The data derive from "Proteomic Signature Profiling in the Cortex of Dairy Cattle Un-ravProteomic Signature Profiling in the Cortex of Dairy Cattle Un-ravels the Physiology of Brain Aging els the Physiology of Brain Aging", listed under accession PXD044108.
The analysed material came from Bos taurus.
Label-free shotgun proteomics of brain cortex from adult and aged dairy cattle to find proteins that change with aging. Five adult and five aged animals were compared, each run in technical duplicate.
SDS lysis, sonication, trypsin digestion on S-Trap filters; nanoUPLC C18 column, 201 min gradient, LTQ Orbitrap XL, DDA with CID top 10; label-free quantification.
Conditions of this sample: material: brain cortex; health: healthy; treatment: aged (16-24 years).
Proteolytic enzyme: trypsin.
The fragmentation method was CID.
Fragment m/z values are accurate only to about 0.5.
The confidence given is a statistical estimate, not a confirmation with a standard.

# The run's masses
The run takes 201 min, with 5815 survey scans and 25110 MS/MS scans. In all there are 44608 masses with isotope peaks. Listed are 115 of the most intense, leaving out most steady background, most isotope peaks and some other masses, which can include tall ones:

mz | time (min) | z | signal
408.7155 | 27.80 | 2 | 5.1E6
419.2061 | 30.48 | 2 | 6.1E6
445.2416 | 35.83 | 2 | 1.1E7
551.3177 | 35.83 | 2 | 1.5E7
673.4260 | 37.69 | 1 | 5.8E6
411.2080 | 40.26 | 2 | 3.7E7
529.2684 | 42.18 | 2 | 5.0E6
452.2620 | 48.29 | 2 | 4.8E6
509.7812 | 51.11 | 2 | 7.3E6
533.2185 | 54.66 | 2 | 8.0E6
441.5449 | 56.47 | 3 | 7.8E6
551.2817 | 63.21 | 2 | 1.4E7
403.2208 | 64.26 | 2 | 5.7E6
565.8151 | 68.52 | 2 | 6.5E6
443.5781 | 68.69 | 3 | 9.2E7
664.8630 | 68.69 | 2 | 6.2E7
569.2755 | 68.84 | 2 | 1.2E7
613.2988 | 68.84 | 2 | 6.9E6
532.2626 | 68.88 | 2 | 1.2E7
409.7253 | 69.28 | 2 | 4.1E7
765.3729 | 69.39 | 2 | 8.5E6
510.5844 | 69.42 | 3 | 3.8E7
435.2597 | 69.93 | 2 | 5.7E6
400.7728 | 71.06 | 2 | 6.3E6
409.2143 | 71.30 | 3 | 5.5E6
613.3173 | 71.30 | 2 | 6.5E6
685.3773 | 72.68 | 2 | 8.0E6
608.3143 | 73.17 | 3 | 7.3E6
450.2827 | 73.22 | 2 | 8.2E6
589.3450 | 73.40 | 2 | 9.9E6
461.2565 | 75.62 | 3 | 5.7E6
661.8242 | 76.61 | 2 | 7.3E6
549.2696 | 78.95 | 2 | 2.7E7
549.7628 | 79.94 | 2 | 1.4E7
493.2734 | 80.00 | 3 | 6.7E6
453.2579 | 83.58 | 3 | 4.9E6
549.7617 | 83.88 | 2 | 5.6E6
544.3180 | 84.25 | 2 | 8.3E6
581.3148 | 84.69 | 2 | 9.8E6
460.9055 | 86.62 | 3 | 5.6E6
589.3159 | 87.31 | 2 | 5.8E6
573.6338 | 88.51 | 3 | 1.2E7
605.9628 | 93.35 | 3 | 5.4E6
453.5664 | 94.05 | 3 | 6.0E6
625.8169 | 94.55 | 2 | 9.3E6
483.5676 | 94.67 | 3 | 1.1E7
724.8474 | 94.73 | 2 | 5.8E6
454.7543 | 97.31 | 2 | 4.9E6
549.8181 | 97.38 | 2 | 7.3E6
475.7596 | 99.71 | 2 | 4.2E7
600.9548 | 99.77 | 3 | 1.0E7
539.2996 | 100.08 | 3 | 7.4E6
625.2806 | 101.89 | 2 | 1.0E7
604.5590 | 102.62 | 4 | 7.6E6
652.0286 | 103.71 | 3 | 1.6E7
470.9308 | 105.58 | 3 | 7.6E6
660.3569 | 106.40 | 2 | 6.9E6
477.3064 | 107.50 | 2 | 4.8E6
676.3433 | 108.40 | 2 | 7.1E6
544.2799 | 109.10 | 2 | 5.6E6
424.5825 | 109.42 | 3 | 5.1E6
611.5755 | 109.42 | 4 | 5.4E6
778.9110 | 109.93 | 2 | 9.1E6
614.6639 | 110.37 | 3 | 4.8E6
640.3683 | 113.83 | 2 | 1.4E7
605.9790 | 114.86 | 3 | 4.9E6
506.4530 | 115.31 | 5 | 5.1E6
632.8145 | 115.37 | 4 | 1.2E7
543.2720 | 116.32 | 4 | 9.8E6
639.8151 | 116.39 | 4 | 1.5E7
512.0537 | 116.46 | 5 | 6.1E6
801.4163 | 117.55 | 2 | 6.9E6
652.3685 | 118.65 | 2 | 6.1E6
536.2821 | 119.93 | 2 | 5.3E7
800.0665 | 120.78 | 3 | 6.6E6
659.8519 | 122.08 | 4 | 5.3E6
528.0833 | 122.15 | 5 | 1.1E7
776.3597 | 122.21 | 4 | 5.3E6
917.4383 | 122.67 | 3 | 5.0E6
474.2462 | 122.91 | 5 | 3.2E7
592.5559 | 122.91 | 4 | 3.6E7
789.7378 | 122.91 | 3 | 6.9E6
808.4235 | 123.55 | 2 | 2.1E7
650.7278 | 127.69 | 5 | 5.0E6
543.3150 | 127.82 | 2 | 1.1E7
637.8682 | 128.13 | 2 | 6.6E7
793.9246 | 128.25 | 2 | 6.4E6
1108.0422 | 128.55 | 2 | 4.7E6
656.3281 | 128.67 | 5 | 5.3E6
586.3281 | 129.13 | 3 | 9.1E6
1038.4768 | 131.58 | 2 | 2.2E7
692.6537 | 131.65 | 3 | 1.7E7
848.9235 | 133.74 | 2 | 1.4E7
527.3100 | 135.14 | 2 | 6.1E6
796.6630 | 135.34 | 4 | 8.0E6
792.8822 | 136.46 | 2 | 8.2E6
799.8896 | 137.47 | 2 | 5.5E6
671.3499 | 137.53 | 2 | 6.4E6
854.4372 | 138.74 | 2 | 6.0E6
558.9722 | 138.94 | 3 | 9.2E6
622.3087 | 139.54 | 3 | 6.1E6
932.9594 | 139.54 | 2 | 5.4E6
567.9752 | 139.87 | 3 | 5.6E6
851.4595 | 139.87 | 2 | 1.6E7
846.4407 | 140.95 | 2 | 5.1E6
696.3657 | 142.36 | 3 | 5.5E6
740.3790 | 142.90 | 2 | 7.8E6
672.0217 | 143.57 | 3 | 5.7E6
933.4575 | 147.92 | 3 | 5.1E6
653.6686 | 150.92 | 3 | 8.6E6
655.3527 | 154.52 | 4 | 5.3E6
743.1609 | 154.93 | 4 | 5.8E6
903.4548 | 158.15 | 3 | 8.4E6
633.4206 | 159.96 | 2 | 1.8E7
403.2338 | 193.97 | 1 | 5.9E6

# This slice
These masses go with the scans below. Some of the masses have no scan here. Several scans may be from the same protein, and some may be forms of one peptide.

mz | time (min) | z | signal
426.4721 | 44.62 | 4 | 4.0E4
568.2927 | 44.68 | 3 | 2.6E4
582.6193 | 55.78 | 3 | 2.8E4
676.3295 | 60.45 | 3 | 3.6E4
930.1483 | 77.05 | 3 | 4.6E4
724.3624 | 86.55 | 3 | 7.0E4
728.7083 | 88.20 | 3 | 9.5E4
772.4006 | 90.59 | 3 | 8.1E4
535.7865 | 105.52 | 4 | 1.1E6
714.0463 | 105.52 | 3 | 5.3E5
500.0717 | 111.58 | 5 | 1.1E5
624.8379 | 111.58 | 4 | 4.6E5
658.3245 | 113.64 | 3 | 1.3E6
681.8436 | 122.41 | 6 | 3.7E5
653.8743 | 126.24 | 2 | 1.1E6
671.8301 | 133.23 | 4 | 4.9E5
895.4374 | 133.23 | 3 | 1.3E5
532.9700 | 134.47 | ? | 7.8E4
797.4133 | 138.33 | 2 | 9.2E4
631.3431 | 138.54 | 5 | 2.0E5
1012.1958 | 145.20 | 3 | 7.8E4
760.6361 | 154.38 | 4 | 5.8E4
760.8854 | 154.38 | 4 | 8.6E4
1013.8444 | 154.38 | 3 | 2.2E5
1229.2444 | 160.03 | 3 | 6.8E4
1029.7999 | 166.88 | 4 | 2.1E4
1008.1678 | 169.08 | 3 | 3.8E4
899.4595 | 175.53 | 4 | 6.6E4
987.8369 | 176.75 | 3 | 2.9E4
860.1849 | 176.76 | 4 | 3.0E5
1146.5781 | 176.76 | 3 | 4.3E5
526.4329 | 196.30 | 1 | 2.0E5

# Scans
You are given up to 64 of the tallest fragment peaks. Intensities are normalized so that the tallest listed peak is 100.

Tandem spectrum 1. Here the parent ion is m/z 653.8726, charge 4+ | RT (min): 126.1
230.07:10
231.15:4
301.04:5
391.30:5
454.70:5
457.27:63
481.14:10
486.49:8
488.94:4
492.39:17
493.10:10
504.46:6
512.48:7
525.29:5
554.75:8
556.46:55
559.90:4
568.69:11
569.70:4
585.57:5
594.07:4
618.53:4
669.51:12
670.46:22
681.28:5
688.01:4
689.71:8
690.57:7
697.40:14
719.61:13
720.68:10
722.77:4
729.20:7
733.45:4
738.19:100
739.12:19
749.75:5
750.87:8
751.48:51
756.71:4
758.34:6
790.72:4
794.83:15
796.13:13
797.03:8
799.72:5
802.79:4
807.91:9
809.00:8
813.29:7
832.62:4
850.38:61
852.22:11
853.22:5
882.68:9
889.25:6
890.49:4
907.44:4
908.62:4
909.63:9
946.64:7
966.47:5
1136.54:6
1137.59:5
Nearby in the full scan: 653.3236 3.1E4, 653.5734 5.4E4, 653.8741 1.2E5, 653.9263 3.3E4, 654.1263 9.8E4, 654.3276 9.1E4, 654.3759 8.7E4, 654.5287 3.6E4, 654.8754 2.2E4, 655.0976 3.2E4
Assignment: no reliable match

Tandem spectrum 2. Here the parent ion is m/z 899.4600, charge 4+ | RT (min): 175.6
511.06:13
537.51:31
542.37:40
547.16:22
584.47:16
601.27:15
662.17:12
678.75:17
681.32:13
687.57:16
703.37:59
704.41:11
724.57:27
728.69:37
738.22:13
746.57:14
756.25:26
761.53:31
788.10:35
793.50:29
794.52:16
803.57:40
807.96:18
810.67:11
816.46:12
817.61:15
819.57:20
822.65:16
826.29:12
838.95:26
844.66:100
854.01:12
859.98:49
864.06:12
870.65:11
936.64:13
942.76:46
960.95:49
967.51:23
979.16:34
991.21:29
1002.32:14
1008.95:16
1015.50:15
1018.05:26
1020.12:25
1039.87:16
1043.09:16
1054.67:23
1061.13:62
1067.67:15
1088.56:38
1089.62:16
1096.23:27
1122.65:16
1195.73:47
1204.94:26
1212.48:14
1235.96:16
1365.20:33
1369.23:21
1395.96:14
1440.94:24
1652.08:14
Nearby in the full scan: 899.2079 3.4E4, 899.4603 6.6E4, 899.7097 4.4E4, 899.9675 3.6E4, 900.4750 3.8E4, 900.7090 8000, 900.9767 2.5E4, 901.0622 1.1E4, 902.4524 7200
Assignment: FQSAAIGALQEASEAYLVGLFEDTN(deam)LC(cam)AIHAKR
Estimated confidence: speculative, 35%
Could also be: FQSAAIGALQEASEAYLVGLFEDTNLC(cam)AIHAKR at M+1 - speculative, 20%
A deamidated peptide is hard to tell from a heavier isotope of the unmodified one.
Peaks accounted for (top candidate): 542.37 is y9++, 601.27 is b6-NH3+, 746.57 is b8+, 803.57 is y21+++, 810.67 is b16-H2O++, 819.57 is b16++, 1054.67 is y29+++, 1061.13 is y18++, 1204.94 is y21++

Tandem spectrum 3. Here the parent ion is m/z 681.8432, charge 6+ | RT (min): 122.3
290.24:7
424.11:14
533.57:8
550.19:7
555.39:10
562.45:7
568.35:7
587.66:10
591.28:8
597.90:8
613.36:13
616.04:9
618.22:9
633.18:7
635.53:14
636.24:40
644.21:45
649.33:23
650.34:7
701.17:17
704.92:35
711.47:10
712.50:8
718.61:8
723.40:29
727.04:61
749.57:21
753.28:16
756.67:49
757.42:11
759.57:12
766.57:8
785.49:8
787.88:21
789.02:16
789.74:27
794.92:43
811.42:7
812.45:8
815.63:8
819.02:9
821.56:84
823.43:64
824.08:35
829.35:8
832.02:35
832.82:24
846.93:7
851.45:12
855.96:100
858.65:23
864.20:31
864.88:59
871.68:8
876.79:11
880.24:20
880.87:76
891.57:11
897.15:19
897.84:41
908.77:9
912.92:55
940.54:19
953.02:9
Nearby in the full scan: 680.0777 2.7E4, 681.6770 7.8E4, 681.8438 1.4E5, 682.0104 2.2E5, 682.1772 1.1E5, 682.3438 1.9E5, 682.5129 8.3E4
Assignment: GSYMEVEDNRSQVETDDLILKPGVVHVIDIDRGEEK at M+1
Estimated confidence: tentative, 60%
Could also be: GSYMEVEDN(deam)RSQVETDDLILKPGVVHVIDIDRGEEK - speculative, 20%; GSYMEVEDNRSQ(deam)VETDDLILKPGVVHVIDIDRGEEK - speculative, 5%
A deamidated peptide is hard to tell from a heavier isotope of the unmodified one.
Peaks accounted for (top candidate): 290.24 is b3-H2O+, 550.19 is b5-H2O+, 568.35 is b5+, 591.28 is b10++, 618.22 is y5+, 649.33 is b6-H2O+, 650.34 is b6-H2O+ M+1, 821.56 is y22+++, 829.35 is y7-NH3+, 832.02 is y15++, 864.20 is y23+++

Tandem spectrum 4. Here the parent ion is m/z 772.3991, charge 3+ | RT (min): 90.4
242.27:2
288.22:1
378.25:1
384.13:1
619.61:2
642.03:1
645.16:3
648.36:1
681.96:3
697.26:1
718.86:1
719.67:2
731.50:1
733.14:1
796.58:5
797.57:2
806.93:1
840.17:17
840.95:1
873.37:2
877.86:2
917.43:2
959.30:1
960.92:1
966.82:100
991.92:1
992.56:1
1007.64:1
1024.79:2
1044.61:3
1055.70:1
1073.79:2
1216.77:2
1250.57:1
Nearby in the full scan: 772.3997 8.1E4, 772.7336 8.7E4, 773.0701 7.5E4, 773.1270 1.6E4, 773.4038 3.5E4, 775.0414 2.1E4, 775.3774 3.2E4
Assignment: AALQPGVSPPAYDEPEAPRPPR
Estimated confidence: tentative, 60%
Peaks accounted for: 796.58 is y14++, 840.17 is y15++, 966.82 is y18++

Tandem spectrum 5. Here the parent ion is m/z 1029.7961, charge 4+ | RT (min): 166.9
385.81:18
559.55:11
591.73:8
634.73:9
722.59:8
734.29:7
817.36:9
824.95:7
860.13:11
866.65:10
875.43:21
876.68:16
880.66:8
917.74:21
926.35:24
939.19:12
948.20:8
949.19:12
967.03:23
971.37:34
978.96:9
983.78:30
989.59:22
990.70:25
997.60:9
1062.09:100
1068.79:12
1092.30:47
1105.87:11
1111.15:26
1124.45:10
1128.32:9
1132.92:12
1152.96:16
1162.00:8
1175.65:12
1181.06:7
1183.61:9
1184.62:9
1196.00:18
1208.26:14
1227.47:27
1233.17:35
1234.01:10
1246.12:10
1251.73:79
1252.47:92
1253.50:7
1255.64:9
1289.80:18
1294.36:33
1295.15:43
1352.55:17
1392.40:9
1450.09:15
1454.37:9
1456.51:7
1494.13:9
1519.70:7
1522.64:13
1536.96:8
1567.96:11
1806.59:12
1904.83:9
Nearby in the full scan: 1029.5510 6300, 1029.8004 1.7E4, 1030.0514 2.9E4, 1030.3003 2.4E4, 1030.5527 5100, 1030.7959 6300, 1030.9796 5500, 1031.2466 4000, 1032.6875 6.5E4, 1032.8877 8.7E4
Assignment: SFQGPVLIGSSHGGVNIEDVAAETPEAIVKEPIDIVEGIK at M+1
Estimated confidence: good, 85%
Peaks accounted for: 634.73 is b13++, 875.43 is y16++, 948.20 is b19++, 983.78 is y9+, 990.70 is y18++, 997.60 is b20++, 1068.79 is b22++, 1092.30 is y32+++, 1111.15 is y21++, 1132.92 is b23++, 1183.61 is b24++, 1233.17 is y23++, 1251.73 is y37+++, 1289.80 is y24++, 1294.36 is y38+++, 1519.70 is b16-H2O+

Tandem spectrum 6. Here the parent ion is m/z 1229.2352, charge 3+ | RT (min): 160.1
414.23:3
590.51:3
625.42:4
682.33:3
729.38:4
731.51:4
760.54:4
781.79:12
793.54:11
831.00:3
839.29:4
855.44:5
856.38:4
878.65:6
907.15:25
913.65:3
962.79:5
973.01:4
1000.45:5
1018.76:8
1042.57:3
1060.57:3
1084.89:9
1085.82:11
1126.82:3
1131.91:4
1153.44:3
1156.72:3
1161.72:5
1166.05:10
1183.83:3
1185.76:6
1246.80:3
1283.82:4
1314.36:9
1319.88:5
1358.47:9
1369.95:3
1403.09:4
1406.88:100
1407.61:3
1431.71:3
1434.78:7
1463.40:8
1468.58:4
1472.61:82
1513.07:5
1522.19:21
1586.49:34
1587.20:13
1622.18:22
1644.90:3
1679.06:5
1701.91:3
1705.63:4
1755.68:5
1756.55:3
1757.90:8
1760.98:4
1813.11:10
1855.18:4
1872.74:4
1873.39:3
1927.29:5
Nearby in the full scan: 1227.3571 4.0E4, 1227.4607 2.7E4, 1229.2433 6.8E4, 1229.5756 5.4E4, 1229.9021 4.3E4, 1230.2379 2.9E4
Assignment: IGGTNAEVMPAQWEFQ(deam)IGPC(cam)EGIDMGDHLWVAR
Estimated confidence: tentative, 45%
Could also be: IGGTNAEVMPAQ(deam)WEFQIGPC(cam)EGIDMGDHLWVAR - tentative, 40%
The site of the modification is ambiguous.
Peaks accounted for (top candidate): 781.79 is y6+, 907.15 is y16++, 1084.89 is y9+, 1085.82 is b20-H2O++, 1166.05 is y20++, 1314.36 is y22-H2O++, 1358.47 is b25-H2O++, 1369.95 is y12+, 1406.88 is y24++, 1472.61 is y25++, 1586.49 is y27++, 1622.18 is y28++, 1760.98 is b16+, 1813.11 is y16+

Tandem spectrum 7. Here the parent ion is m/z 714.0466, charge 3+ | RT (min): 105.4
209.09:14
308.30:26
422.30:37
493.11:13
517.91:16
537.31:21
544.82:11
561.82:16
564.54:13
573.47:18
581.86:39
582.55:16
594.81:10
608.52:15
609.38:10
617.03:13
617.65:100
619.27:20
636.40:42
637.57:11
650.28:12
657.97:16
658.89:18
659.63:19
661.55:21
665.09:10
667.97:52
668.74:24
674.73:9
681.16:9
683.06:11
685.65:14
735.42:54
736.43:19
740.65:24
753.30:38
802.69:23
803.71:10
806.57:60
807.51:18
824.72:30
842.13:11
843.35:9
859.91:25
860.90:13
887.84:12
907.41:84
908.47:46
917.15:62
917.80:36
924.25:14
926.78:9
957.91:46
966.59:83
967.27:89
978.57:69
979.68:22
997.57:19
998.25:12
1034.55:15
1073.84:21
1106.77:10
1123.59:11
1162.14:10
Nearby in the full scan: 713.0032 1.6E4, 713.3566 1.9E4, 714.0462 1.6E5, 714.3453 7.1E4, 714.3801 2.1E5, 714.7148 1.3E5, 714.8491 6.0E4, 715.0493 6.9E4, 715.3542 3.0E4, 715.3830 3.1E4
Assignment: AHVGKPAPEFQATAVVDGAFK
Estimated confidence: firm, 99%
Peaks accounted for: 209.09 is b2+, 308.30 is b3+, 422.30 is y4+, 517.91 is b10++, 537.31 is y5+, 581.86 is b11++, 608.52 is b12-H2O++, 617.65 is b12++, 636.40 is y6+, 637.57 is y6+ M+1, 658.89 is b13-H2O++, 661.55 is b7+, 667.97 is b13++, 683.06 is y13-H2O++, 735.42 is y7+, 736.43 is y7+ M+1, 740.65 is y14++, 753.30 is b15++, 802.69 is b16++, 806.57 is y8+, 807.51 is y8+ M+1, 824.72 is y16++, 859.91 is b17++, 907.41 is y9+, 908.47 is y9+ M+1, 917.15 is y18++, 924.25 is b19++, 966.59 is y19++, 978.57 is y10+, 979.68 is y10+ M+1, 997.57 is b20++, 1034.55 is b10+, 1106.77 is y11+

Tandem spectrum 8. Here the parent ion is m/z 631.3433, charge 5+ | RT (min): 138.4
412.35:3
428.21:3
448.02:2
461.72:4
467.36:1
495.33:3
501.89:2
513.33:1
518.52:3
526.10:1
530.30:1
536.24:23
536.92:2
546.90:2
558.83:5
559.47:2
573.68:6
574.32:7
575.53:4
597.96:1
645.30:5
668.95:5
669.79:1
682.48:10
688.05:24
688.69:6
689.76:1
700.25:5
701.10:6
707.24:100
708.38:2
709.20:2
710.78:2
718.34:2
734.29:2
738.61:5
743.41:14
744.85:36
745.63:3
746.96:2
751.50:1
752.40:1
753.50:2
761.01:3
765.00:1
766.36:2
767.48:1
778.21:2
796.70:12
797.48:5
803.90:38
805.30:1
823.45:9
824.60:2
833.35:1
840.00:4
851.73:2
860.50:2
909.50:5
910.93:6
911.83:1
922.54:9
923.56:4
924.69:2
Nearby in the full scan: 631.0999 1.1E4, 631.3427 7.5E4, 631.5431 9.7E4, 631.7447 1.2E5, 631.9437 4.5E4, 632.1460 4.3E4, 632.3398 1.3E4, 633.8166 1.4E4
Assignment: IAGDAPLQGVLGGALTIPC(cam)HVHYLRPSPSR
Estimated confidence: good, 90%
Peaks accounted for: 688.05 is y18+++, 744.85 is y20+++, 766.36 is b8+, 767.48 is b8+ M+1, 796.70 is y22+++, 803.90 is y13++, 823.45 is b9+, 824.60 is b9+ M+1, 922.54 is b10+, 923.56 is b10+ M+1

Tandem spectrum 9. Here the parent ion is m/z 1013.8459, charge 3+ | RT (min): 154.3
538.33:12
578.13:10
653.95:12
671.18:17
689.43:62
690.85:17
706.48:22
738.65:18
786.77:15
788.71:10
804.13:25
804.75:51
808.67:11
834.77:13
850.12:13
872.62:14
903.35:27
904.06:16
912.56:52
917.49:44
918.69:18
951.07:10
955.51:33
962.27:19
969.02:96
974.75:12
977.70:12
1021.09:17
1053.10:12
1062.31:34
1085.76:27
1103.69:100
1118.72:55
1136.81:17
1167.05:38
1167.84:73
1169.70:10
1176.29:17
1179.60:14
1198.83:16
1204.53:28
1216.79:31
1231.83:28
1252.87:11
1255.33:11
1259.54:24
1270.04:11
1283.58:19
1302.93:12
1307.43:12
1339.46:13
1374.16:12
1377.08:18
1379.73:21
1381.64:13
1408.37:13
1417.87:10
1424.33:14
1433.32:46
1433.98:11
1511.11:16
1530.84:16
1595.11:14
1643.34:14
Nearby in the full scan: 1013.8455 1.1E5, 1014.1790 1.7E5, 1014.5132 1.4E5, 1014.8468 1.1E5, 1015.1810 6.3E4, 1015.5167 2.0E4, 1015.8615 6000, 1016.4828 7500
Assignment: QVYMALPQGDKVQAMYIWIDGTGEGLR
Estimated confidence: firm, 99%
Peaks accounted for: 689.43 is y7+, 706.48 is b6+, 804.75 is y8+, 912.56 is b16++, 917.49 is y9+, 969.02 is y17++ or b17++, 1053.10 is b18-H2O++, 1062.31 is b18++, 1085.76 is b10-H2O+ or y10-H2O+, 1103.69 is y10+, 1118.72 is b19++, 1167.84 is y21++, 1176.29 is b20++, 1198.83 is y11-H2O+, 1216.79 is y11+, 1231.83 is b11+, 1255.33 is b22++, 1339.46 is b24-H2O++, 1377.08 is b25++, 1379.73 is y12+, 1424.33 is b26-H2O++, 1433.32 is b26++

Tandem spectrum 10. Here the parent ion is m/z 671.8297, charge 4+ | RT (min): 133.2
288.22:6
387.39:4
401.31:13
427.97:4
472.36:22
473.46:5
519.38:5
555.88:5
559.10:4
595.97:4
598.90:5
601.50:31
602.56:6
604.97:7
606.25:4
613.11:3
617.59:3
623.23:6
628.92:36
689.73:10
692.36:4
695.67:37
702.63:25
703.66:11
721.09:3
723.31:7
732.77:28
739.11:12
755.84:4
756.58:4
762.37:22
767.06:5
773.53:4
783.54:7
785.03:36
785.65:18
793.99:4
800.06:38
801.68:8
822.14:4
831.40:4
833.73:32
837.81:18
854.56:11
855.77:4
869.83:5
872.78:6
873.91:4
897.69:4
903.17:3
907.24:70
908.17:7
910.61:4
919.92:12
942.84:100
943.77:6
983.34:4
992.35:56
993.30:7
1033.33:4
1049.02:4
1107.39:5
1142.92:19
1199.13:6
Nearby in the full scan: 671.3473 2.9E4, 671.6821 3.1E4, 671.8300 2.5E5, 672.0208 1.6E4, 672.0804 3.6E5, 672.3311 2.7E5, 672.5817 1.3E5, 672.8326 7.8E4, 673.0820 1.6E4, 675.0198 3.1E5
Assignment: GYFEDRRPSANC(cam)DPFAVTEALIR
Estimated confidence: firm, 99%
Peaks accounted for: 288.22 is y2+, 401.31 is y3+, 472.36 is y4+, 473.46 is y4+ M+1, 601.50 is y5+, 602.56 is y5+ M+1, 628.92 is b16+++, 695.67 is b18+++, 702.63 is y6+, 703.66 is y6+ M+1, 732.77 is b19-H2O+++ or b19-NH3+++, 762.37 is b20+++, 783.54 is y7-H2O+, 785.03 is b13++, 800.06 is b21+++, 801.68 is y7+, 833.73 is b14++, 837.81 is b22+++, 854.56 is y8-H2O+, 907.24 is b15++, 942.84 is b16++, 992.35 is b17++, 1142.92 is b20++, 1199.13 is b21++

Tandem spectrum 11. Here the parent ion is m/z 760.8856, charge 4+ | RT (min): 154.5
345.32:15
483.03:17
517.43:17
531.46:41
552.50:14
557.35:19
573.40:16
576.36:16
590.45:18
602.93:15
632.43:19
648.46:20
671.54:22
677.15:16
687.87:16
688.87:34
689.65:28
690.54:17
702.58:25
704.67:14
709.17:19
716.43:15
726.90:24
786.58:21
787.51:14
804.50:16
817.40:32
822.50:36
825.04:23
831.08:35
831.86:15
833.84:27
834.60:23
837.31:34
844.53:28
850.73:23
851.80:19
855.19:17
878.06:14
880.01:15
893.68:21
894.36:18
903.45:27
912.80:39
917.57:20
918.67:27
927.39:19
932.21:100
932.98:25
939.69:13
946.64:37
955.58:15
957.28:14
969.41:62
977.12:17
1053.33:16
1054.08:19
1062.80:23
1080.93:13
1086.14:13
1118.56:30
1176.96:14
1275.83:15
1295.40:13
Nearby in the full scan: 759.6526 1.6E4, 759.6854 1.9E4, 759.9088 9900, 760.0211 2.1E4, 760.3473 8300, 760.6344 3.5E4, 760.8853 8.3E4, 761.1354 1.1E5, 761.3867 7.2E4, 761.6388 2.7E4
Assignment: QVYMALPQGDKVQAMYIWIDGTGEGLR at M+1
Estimated confidence: fair, 80%
Peaks accounted for: 345.32 is y3+, 531.46 is y5+, 552.50 is y10++ or b10++, 576.36 is b5-NH3+, 632.43 is y6+, 671.54 is y7-H2O+, 786.58 is b7-NH3+ or y8-H2O+, 804.50 is y8+, 831.08 is b15++, 912.80 is b16++, 917.57 is y9+, 969.41 is y17++ or b17++, 1053.33 is b18-H2O++, 1118.56 is b19++

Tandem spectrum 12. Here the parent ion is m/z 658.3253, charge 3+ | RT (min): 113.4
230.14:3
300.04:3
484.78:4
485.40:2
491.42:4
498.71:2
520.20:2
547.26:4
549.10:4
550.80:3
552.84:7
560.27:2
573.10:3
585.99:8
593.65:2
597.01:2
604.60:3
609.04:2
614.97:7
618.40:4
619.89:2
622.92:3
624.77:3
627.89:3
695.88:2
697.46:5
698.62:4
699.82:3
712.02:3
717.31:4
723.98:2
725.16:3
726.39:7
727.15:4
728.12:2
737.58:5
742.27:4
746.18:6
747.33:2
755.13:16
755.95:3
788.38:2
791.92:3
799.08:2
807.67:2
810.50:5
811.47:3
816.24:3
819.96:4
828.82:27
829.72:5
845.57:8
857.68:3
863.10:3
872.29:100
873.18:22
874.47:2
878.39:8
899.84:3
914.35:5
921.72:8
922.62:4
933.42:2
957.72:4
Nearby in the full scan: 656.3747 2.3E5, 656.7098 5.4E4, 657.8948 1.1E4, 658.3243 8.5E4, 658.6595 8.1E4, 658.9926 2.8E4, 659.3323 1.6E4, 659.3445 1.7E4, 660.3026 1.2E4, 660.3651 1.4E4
Assignment: MSVFGHSMGGHGALIC(cam)ALK
Estimated confidence: firm, 99%
Peaks accounted for: 585.99 is y17+++, 755.13 is y15++, 788.38 is y7+, 828.82 is y16++, 845.57 is y8+, 878.39 is y17++

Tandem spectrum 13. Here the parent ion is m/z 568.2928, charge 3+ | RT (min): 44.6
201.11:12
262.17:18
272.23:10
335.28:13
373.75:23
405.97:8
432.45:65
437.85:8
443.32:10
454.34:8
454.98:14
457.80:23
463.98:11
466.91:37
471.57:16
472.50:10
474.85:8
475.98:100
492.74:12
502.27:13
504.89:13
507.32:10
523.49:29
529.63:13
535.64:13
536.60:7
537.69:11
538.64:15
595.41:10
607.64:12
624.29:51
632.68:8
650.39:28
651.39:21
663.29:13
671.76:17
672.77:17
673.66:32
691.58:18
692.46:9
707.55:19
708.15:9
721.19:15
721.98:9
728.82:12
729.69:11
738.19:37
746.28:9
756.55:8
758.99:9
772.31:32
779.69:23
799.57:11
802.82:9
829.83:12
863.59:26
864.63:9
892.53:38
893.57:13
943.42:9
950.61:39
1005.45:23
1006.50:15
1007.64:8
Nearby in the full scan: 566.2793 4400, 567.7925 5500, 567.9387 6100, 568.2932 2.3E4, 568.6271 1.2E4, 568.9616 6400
Assignment: VEEVGGKEEGGLKESR
Estimated confidence: firm, 99%
Peaks accounted for: 201.11 is a2+, 262.17 is y2+, 595.41 is y11++, 624.29 is y12++, 673.66 is y13++, 738.19 is y14++, 746.28 is y7+

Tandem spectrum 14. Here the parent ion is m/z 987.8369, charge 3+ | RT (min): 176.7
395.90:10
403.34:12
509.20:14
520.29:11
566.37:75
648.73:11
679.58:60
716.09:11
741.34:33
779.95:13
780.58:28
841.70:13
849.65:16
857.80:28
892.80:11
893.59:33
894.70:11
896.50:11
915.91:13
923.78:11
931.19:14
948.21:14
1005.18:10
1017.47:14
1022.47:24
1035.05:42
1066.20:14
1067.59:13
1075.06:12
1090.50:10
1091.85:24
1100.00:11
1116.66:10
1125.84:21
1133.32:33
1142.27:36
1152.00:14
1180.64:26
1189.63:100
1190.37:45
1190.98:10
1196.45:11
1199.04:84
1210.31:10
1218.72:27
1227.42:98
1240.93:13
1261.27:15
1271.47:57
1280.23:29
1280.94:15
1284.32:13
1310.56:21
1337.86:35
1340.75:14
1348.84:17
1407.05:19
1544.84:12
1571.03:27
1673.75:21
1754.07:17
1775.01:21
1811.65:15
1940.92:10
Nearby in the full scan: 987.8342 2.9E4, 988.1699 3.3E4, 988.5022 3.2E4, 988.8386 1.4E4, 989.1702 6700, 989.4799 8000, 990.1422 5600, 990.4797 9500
Assignment: FTFIPDQAFDQLFQLQEITLYNNR
Estimated confidence: firm, 99%
Peaks accounted for: 403.34 is y3+, 509.20 is b4+, 566.37 is y4+, 679.58 is y5+, 780.58 is y6+, 849.65 is b7+, 893.59 is y7+, 894.70 is y7+ M+1, 948.21 is y15++, 1022.47 is y8+, 1035.05 is b17++, 1067.59 is b9+, 1091.85 is b18++, 1133.32 is b19-H2O++, 1142.27 is b19++, 1189.63 is b20-H2O++, 1199.04 is b20++, 1227.42 is y20++, 1271.47 is b21-H2O++, 1280.23 is b21++, 1310.56 is b11+, 1571.03 is b13+

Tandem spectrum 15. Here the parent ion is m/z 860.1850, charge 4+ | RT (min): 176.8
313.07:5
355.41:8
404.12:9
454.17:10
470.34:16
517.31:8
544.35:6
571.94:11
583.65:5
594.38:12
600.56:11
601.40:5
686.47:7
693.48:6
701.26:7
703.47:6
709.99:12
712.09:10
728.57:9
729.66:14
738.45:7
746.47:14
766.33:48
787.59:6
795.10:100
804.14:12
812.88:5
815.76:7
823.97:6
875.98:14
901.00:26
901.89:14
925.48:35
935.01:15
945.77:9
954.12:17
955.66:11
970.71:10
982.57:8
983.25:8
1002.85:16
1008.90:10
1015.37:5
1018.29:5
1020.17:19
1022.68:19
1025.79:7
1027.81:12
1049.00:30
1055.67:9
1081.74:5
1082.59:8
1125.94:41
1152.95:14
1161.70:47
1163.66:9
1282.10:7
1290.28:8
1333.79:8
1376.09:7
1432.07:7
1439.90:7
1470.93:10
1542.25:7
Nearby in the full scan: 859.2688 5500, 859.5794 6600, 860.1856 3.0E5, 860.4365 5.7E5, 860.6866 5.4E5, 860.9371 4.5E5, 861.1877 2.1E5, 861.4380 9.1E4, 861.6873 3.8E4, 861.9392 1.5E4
Assignment: FQSAAIGALQEASEAYLVGLFEDTNLC(cam)AIHAK
Estimated confidence: firm, 99%
Peaks accounted for: 355.41 is y3+, 571.94 is y10++, 594.38 is b12++, 709.99 is y12++, 746.47 is b8+, 766.33 is y13++, 795.10 is y14++, 875.98 is b17++, 901.00 is y16++, 925.48 is b18++, 954.12 is b19++, 982.57 is y17++, 1018.29 is y18++, 1082.59 is y19++, 1125.94 is y20++, 1161.70 is y21++, 1290.28 is y23++, 1542.25 is b29++

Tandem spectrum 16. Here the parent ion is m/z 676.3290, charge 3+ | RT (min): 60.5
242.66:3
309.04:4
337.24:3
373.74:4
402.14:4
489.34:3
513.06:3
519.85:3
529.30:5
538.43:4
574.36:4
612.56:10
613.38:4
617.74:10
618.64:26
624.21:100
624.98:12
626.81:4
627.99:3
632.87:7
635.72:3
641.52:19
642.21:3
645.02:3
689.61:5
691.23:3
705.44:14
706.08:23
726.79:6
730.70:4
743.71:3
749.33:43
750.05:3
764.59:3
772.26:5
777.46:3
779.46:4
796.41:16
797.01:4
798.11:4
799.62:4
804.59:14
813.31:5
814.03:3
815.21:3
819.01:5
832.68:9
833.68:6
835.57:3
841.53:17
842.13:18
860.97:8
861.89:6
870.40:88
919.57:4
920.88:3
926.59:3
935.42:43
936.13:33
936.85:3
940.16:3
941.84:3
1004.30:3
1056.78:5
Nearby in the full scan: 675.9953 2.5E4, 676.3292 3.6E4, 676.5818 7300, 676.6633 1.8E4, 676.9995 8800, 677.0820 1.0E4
Assignment: unknown

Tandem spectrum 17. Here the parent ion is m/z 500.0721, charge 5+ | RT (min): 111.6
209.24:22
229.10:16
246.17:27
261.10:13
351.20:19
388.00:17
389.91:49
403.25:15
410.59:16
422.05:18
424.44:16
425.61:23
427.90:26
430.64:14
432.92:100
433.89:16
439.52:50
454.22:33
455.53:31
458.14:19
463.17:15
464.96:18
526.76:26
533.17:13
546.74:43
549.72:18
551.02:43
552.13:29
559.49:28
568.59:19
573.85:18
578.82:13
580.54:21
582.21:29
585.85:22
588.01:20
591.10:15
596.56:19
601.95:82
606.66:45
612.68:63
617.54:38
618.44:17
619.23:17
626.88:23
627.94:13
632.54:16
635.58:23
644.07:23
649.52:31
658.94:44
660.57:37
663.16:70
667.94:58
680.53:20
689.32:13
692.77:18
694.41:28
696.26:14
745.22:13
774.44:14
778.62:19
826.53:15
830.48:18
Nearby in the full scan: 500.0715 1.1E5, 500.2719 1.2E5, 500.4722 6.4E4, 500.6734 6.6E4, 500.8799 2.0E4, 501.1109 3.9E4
Assignment: AHVGKPAPEFQATAVVDGAFKEVK
Estimated confidence: good, 90%
Peaks accounted for: 209.24 is b2+, 246.17 is y2+, 389.91 is y7++, 612.68 is y17+++, 617.54 is b12++, 632.54 is y12++, 667.94 is y13++ or b13++

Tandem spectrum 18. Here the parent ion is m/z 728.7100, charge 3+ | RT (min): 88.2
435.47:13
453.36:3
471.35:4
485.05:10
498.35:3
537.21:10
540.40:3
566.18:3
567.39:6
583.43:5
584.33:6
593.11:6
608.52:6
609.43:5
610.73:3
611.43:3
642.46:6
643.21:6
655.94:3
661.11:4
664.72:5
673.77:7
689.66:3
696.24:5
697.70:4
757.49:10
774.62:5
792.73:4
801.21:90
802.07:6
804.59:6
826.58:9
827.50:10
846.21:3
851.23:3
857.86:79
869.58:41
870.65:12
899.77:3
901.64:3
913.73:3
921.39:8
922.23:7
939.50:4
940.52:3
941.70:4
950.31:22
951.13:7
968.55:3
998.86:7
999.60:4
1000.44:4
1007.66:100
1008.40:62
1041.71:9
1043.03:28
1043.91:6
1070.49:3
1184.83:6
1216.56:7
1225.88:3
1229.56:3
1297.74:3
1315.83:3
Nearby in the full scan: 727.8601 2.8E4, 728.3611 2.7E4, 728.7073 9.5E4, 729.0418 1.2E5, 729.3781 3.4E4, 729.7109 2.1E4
Assignment: VADGQISTEVSEVPVAN(deam)DKPK
Estimated confidence: good, 85%
Peaks accounted for: 435.47 is y8++, 453.36 is b5-H2O+, 471.35 is b5+, 485.05 is y9++, 567.39 is b6-NH3+, 593.11 is y11++, 642.46 is y12++, 757.49 is y14++, 801.21 is y15++, 857.86 is y16++, 869.58 is y8+, 870.65 is y8+ M+1, 901.64 is b9+, 950.31 is y18++, 968.55 is y9+, 1007.66 is y19++, 1043.03 is y20++, 1184.83 is y11+, 1216.56 is b12+, 1315.83 is b13+

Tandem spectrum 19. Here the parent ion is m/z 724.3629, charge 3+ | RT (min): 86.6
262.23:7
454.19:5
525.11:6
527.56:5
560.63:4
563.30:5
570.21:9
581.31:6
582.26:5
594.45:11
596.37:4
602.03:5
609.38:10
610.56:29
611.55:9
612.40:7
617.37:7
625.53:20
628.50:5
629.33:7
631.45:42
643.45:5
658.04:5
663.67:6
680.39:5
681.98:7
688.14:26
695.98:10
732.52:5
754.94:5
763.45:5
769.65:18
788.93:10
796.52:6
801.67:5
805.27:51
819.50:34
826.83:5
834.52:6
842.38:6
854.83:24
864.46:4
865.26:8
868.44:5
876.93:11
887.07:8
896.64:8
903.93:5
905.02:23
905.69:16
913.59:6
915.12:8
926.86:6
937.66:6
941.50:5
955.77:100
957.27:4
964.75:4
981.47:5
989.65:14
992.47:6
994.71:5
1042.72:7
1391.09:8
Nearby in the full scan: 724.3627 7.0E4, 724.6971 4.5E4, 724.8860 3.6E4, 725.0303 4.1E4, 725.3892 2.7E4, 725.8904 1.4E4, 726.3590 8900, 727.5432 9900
Assignment: TC(cam)TTVAFTQVNSEDKSALAK
Estimated confidence: firm, 99%
Peaks accounted for: 262.23 is b2+, 563.30 is b5+, 570.21 is y16+++, 581.31 is y11++, 617.37 is y6+, 631.45 is y18-H2O+++, 695.98 is y13++, 732.52 is y7+, 769.65 is y14++, 805.27 is y15++, 854.83 is y16++, 864.46 is b8-H2O+, 905.02 is y17++, 955.77 is y18++, 992.47 is b9-H2O+

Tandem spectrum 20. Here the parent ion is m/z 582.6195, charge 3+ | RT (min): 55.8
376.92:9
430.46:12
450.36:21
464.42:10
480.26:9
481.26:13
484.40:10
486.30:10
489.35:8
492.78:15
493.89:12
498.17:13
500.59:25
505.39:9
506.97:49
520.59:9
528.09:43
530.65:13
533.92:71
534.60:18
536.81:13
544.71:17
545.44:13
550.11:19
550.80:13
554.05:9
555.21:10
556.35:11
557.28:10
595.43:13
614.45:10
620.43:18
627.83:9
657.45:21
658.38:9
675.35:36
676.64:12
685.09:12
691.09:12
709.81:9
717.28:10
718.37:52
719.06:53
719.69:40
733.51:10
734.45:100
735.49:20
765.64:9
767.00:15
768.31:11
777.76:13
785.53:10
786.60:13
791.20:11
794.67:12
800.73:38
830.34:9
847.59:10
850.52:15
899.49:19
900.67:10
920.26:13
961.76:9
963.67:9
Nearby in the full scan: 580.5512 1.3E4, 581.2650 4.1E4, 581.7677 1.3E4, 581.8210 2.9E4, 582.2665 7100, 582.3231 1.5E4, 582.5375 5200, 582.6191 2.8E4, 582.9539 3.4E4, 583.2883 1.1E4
Assignment: ASGKEALQNINDQSDR
Estimated confidence: firm, 99%
Peaks accounted for: 450.36 is b9++, 481.26 is y8++, 505.39 is y4+, 506.97 is b10++, 545.44 is y9++, 620.43 is y5+, 657.45 is b7+, 658.38 is b7+ M+1, 734.45 is y6+, 735.49 is y6+ M+1, 785.53 is b8+, 786.60 is b15++, 794.67 is y14++, 847.59 is y7+, 899.49 is b9+, 900.67 is b9+ M+1

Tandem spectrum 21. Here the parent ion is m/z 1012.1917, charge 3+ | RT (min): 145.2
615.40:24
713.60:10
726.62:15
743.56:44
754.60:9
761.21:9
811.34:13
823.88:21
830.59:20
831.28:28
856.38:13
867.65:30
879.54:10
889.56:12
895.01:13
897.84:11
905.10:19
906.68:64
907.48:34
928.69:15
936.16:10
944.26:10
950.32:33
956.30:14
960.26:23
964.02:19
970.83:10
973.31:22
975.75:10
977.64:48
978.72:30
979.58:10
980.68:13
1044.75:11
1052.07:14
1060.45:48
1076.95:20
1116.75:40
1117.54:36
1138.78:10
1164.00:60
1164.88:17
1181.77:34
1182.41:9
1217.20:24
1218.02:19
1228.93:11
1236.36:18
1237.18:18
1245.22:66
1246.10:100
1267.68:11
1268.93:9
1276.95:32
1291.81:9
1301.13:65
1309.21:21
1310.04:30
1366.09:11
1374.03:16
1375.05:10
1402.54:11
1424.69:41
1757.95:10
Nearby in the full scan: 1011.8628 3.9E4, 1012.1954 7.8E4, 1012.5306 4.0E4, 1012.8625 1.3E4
Assignment: SVTEQGAELSN(deam)EERNLLSVAYKNVVGAR
Estimated confidence: good, 85%
Peaks accounted for: 615.40 is y6+, 743.56 is y7+, 830.59 is y15++, 889.56 is y8-NH3+, 895.01 is y16++, 906.68 is y8+, 950.32 is y26+++, 977.64 is y9+, 978.72 is y9+ M+1, 1060.45 is y19++, 1076.95 is y10+, 1164.00 is y11+, 1164.88 is y11+ M+1, 1181.77 is y21++, 1217.20 is y22++, 1246.10 is y23++, 1267.68 is b23++, 1276.95 is y12+, 1310.04 is y24++, 1424.69 is y26++

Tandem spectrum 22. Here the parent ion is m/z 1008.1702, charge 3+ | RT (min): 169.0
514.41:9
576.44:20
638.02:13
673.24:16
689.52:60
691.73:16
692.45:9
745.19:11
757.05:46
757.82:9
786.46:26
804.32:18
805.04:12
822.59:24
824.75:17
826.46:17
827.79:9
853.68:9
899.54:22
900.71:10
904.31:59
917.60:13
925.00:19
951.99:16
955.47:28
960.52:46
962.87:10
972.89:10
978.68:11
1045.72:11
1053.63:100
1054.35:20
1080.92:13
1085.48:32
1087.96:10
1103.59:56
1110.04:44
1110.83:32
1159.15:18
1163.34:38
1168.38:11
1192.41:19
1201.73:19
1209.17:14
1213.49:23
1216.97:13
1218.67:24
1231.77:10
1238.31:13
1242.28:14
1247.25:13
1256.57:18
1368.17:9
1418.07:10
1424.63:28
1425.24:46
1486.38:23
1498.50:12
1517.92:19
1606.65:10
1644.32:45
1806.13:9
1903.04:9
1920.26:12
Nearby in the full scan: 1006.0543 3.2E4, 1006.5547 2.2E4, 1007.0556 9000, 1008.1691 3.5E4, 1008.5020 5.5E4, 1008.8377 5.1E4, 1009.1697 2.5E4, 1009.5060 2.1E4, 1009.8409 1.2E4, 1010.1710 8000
Relative to scan 9, the neutral mass is about 17.03 Da lighter. Shared peaks include scan 9's y7+, y8+, y9+, y10+ and y11+. Moved by the same mass, divided by the ion's charge: that scan's b16++ to 904.31, b18++ to 1053.63, b19++ to 1110.04, b25++ to 1368.17.
Assignment: (pyro)-QVYMALPQGDKVQAMYIWIDGTGEGLR
Estimated confidence: good, 90%
Peaks accounted for: 514.41 is y5-NH3+, 576.44 is b5+, 689.52 is y7+, 757.05 is b14++, 786.46 is b7+ or y8-H2O+, 804.32 is y8+, 822.59 is b15++, 899.54 is y9-H2O+, 900.71 is y9-H2O+ M+1, 904.31 is b16++, 917.60 is y9+, 960.52 is b17++, 1053.63 is b18++, 1103.59 is y10+, 1110.04 is b19++, 1216.97 is y11+, 1368.17 is b25++, 1920.26 is b17+

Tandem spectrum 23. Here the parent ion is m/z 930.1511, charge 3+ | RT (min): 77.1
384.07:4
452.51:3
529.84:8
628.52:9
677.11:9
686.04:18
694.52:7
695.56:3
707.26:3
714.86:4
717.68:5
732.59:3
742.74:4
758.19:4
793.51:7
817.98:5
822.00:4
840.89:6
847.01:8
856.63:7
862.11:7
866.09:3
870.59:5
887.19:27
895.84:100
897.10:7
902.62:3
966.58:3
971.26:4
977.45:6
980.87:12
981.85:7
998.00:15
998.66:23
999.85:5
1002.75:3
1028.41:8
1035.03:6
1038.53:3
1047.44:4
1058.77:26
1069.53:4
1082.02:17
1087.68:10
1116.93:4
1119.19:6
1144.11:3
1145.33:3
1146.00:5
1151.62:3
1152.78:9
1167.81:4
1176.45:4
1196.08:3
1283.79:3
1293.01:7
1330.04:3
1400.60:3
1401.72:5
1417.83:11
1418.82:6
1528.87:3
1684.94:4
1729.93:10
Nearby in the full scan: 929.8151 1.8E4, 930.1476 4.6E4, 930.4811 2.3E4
Assignment: GATQQQQQQPPPQPGASPPAVPQAPGPK at M+1
Estimated confidence: good, 90%
Peaks accounted for: 628.52 is y14-H2O++, 677.11 is y15-H2O++, 686.04 is y15++, 694.52 is y7+, 695.56 is y7+ M+1, 758.19 is b14++, 793.51 is y8+, 822.00 is b16++, 847.01 is y18++, 856.63 is b17-H2O++, 870.59 is b8+, 895.84 is y19++, 998.00 is b20++, 998.66 is b9+, 999.85 is b9+ M+1, 1058.77 is y11+, 1087.68 is y22++, 1417.83 is b13+, 1418.82 is b13+ M+1, 1729.93 is b17+

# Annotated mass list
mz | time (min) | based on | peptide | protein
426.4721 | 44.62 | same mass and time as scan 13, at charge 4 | VEEVGGKEEGGLKESR | NEFM
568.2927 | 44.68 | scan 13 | VEEVGGKEEGGLKESR | NEFM
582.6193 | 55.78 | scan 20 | ASGKEALQNINDQSDR | DPYSL2
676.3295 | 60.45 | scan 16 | unlabelled | -
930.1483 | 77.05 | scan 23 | GATQQQQQQPPPQPGASPPAVPQAPGPK at M+1 | GLS
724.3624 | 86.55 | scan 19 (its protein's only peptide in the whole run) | TC(cam)TTVAFTQVNSEDKSALAK | RPL7A (rests on one peptide)
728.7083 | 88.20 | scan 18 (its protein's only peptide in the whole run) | VADGQISTEVSEVPVAN(deam)DKPK | SLC6A1 (rests on one peptide)
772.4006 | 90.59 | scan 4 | AALQPGVSPPAYDEPEAPRPPR (uncertain) | a variant or close relative of BCAN, if the peptide is right
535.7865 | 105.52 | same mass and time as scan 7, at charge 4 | AHVGKPAPEFQATAVVDGAFK | PRDX2
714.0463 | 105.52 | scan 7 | AHVGKPAPEFQATAVVDGAFK | PRDX2
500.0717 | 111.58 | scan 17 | AHVGKPAPEFQATAVVDGAFKEVK | PRDX2
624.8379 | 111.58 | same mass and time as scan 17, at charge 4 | AHVGKPAPEFQATAVVDGAFKEVK | PRDX2
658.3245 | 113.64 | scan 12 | MSVFGHSMGGHGALIC(cam)ALK | ESD
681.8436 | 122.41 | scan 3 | GSYMEVEDNRSQVETDDLILKPGVVHVIDIDRGEEK at M+1 (uncertain) | AQP4
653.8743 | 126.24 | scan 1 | unlabelled | -
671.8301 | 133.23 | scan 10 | GYFEDRRPSANC(cam)DPFAVTEALIR | GLUL
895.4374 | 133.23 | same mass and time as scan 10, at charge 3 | GYFEDRRPSANC(cam)DPFAVTEALIR | GLUL
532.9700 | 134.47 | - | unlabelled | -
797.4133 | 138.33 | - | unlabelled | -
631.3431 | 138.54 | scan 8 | IAGDAPLQGVLGGALTIPC(cam)HVHYLRPSPSR | BCAN
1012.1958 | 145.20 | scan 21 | SVTEQGAELSN(deam)EERNLLSVAYKNVVGAR | YWHAZ
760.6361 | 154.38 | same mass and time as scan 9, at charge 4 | QVYMALPQGDKVQAMYIWIDGTGEGLR | GLUL
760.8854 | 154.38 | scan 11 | QVYMALPQGDKVQAMYIWIDGTGEGLR at M+1 (uncertain) | GLUL, if the peptide is right
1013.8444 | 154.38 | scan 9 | QVYMALPQGDKVQAMYIWIDGTGEGLR | GLUL
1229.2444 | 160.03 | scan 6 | IGGTNAEVMPAQWEFQ(deam)IGPC(cam)EGIDMGDHLWVAR (site uncertain) | GLUL
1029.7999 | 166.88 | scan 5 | SFQGPVLIGSSHGGVNIEDVAAETPEAIVKEPIDIVEGIK at M+1 | SUCLA2
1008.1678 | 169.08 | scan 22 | (pyro)-QVYMALPQGDKVQAMYIWIDGTGEGLR | GLUL
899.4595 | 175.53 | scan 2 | FQSAAIGALQEASEAYLVGLFEDTN(deam)LC(cam)AIHAKR (only a guess) | H3-5 (or a close relative), if the peptide is right
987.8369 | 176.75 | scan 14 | FTFIPDQAFDQLFQLQEITLYNNR | OMG
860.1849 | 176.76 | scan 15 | FQSAAIGALQEASEAYLVGLFEDTNLC(cam)AIHAK | H3-5 (or a close relative)
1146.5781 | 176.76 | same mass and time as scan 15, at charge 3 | FQSAAIGALQEASEAYLVGLFEDTNLC(cam)AIHAK | H3-5 (or a close relative)
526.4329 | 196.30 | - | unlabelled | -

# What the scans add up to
- Scans 6, 9, 10 and 22: 3 peptides of Glutamine synthetase (GLUL, P15103). These scans cover residues 15-41, 190-222 and 335-357 of its 373 residues. Scan 11 may belong here too.
- Scans 7 and 17: 2 peptides of Peroxiredoxin-2 (PRDX2, Q9BGI3). These scans cover residues 7-30 of its 199 residues.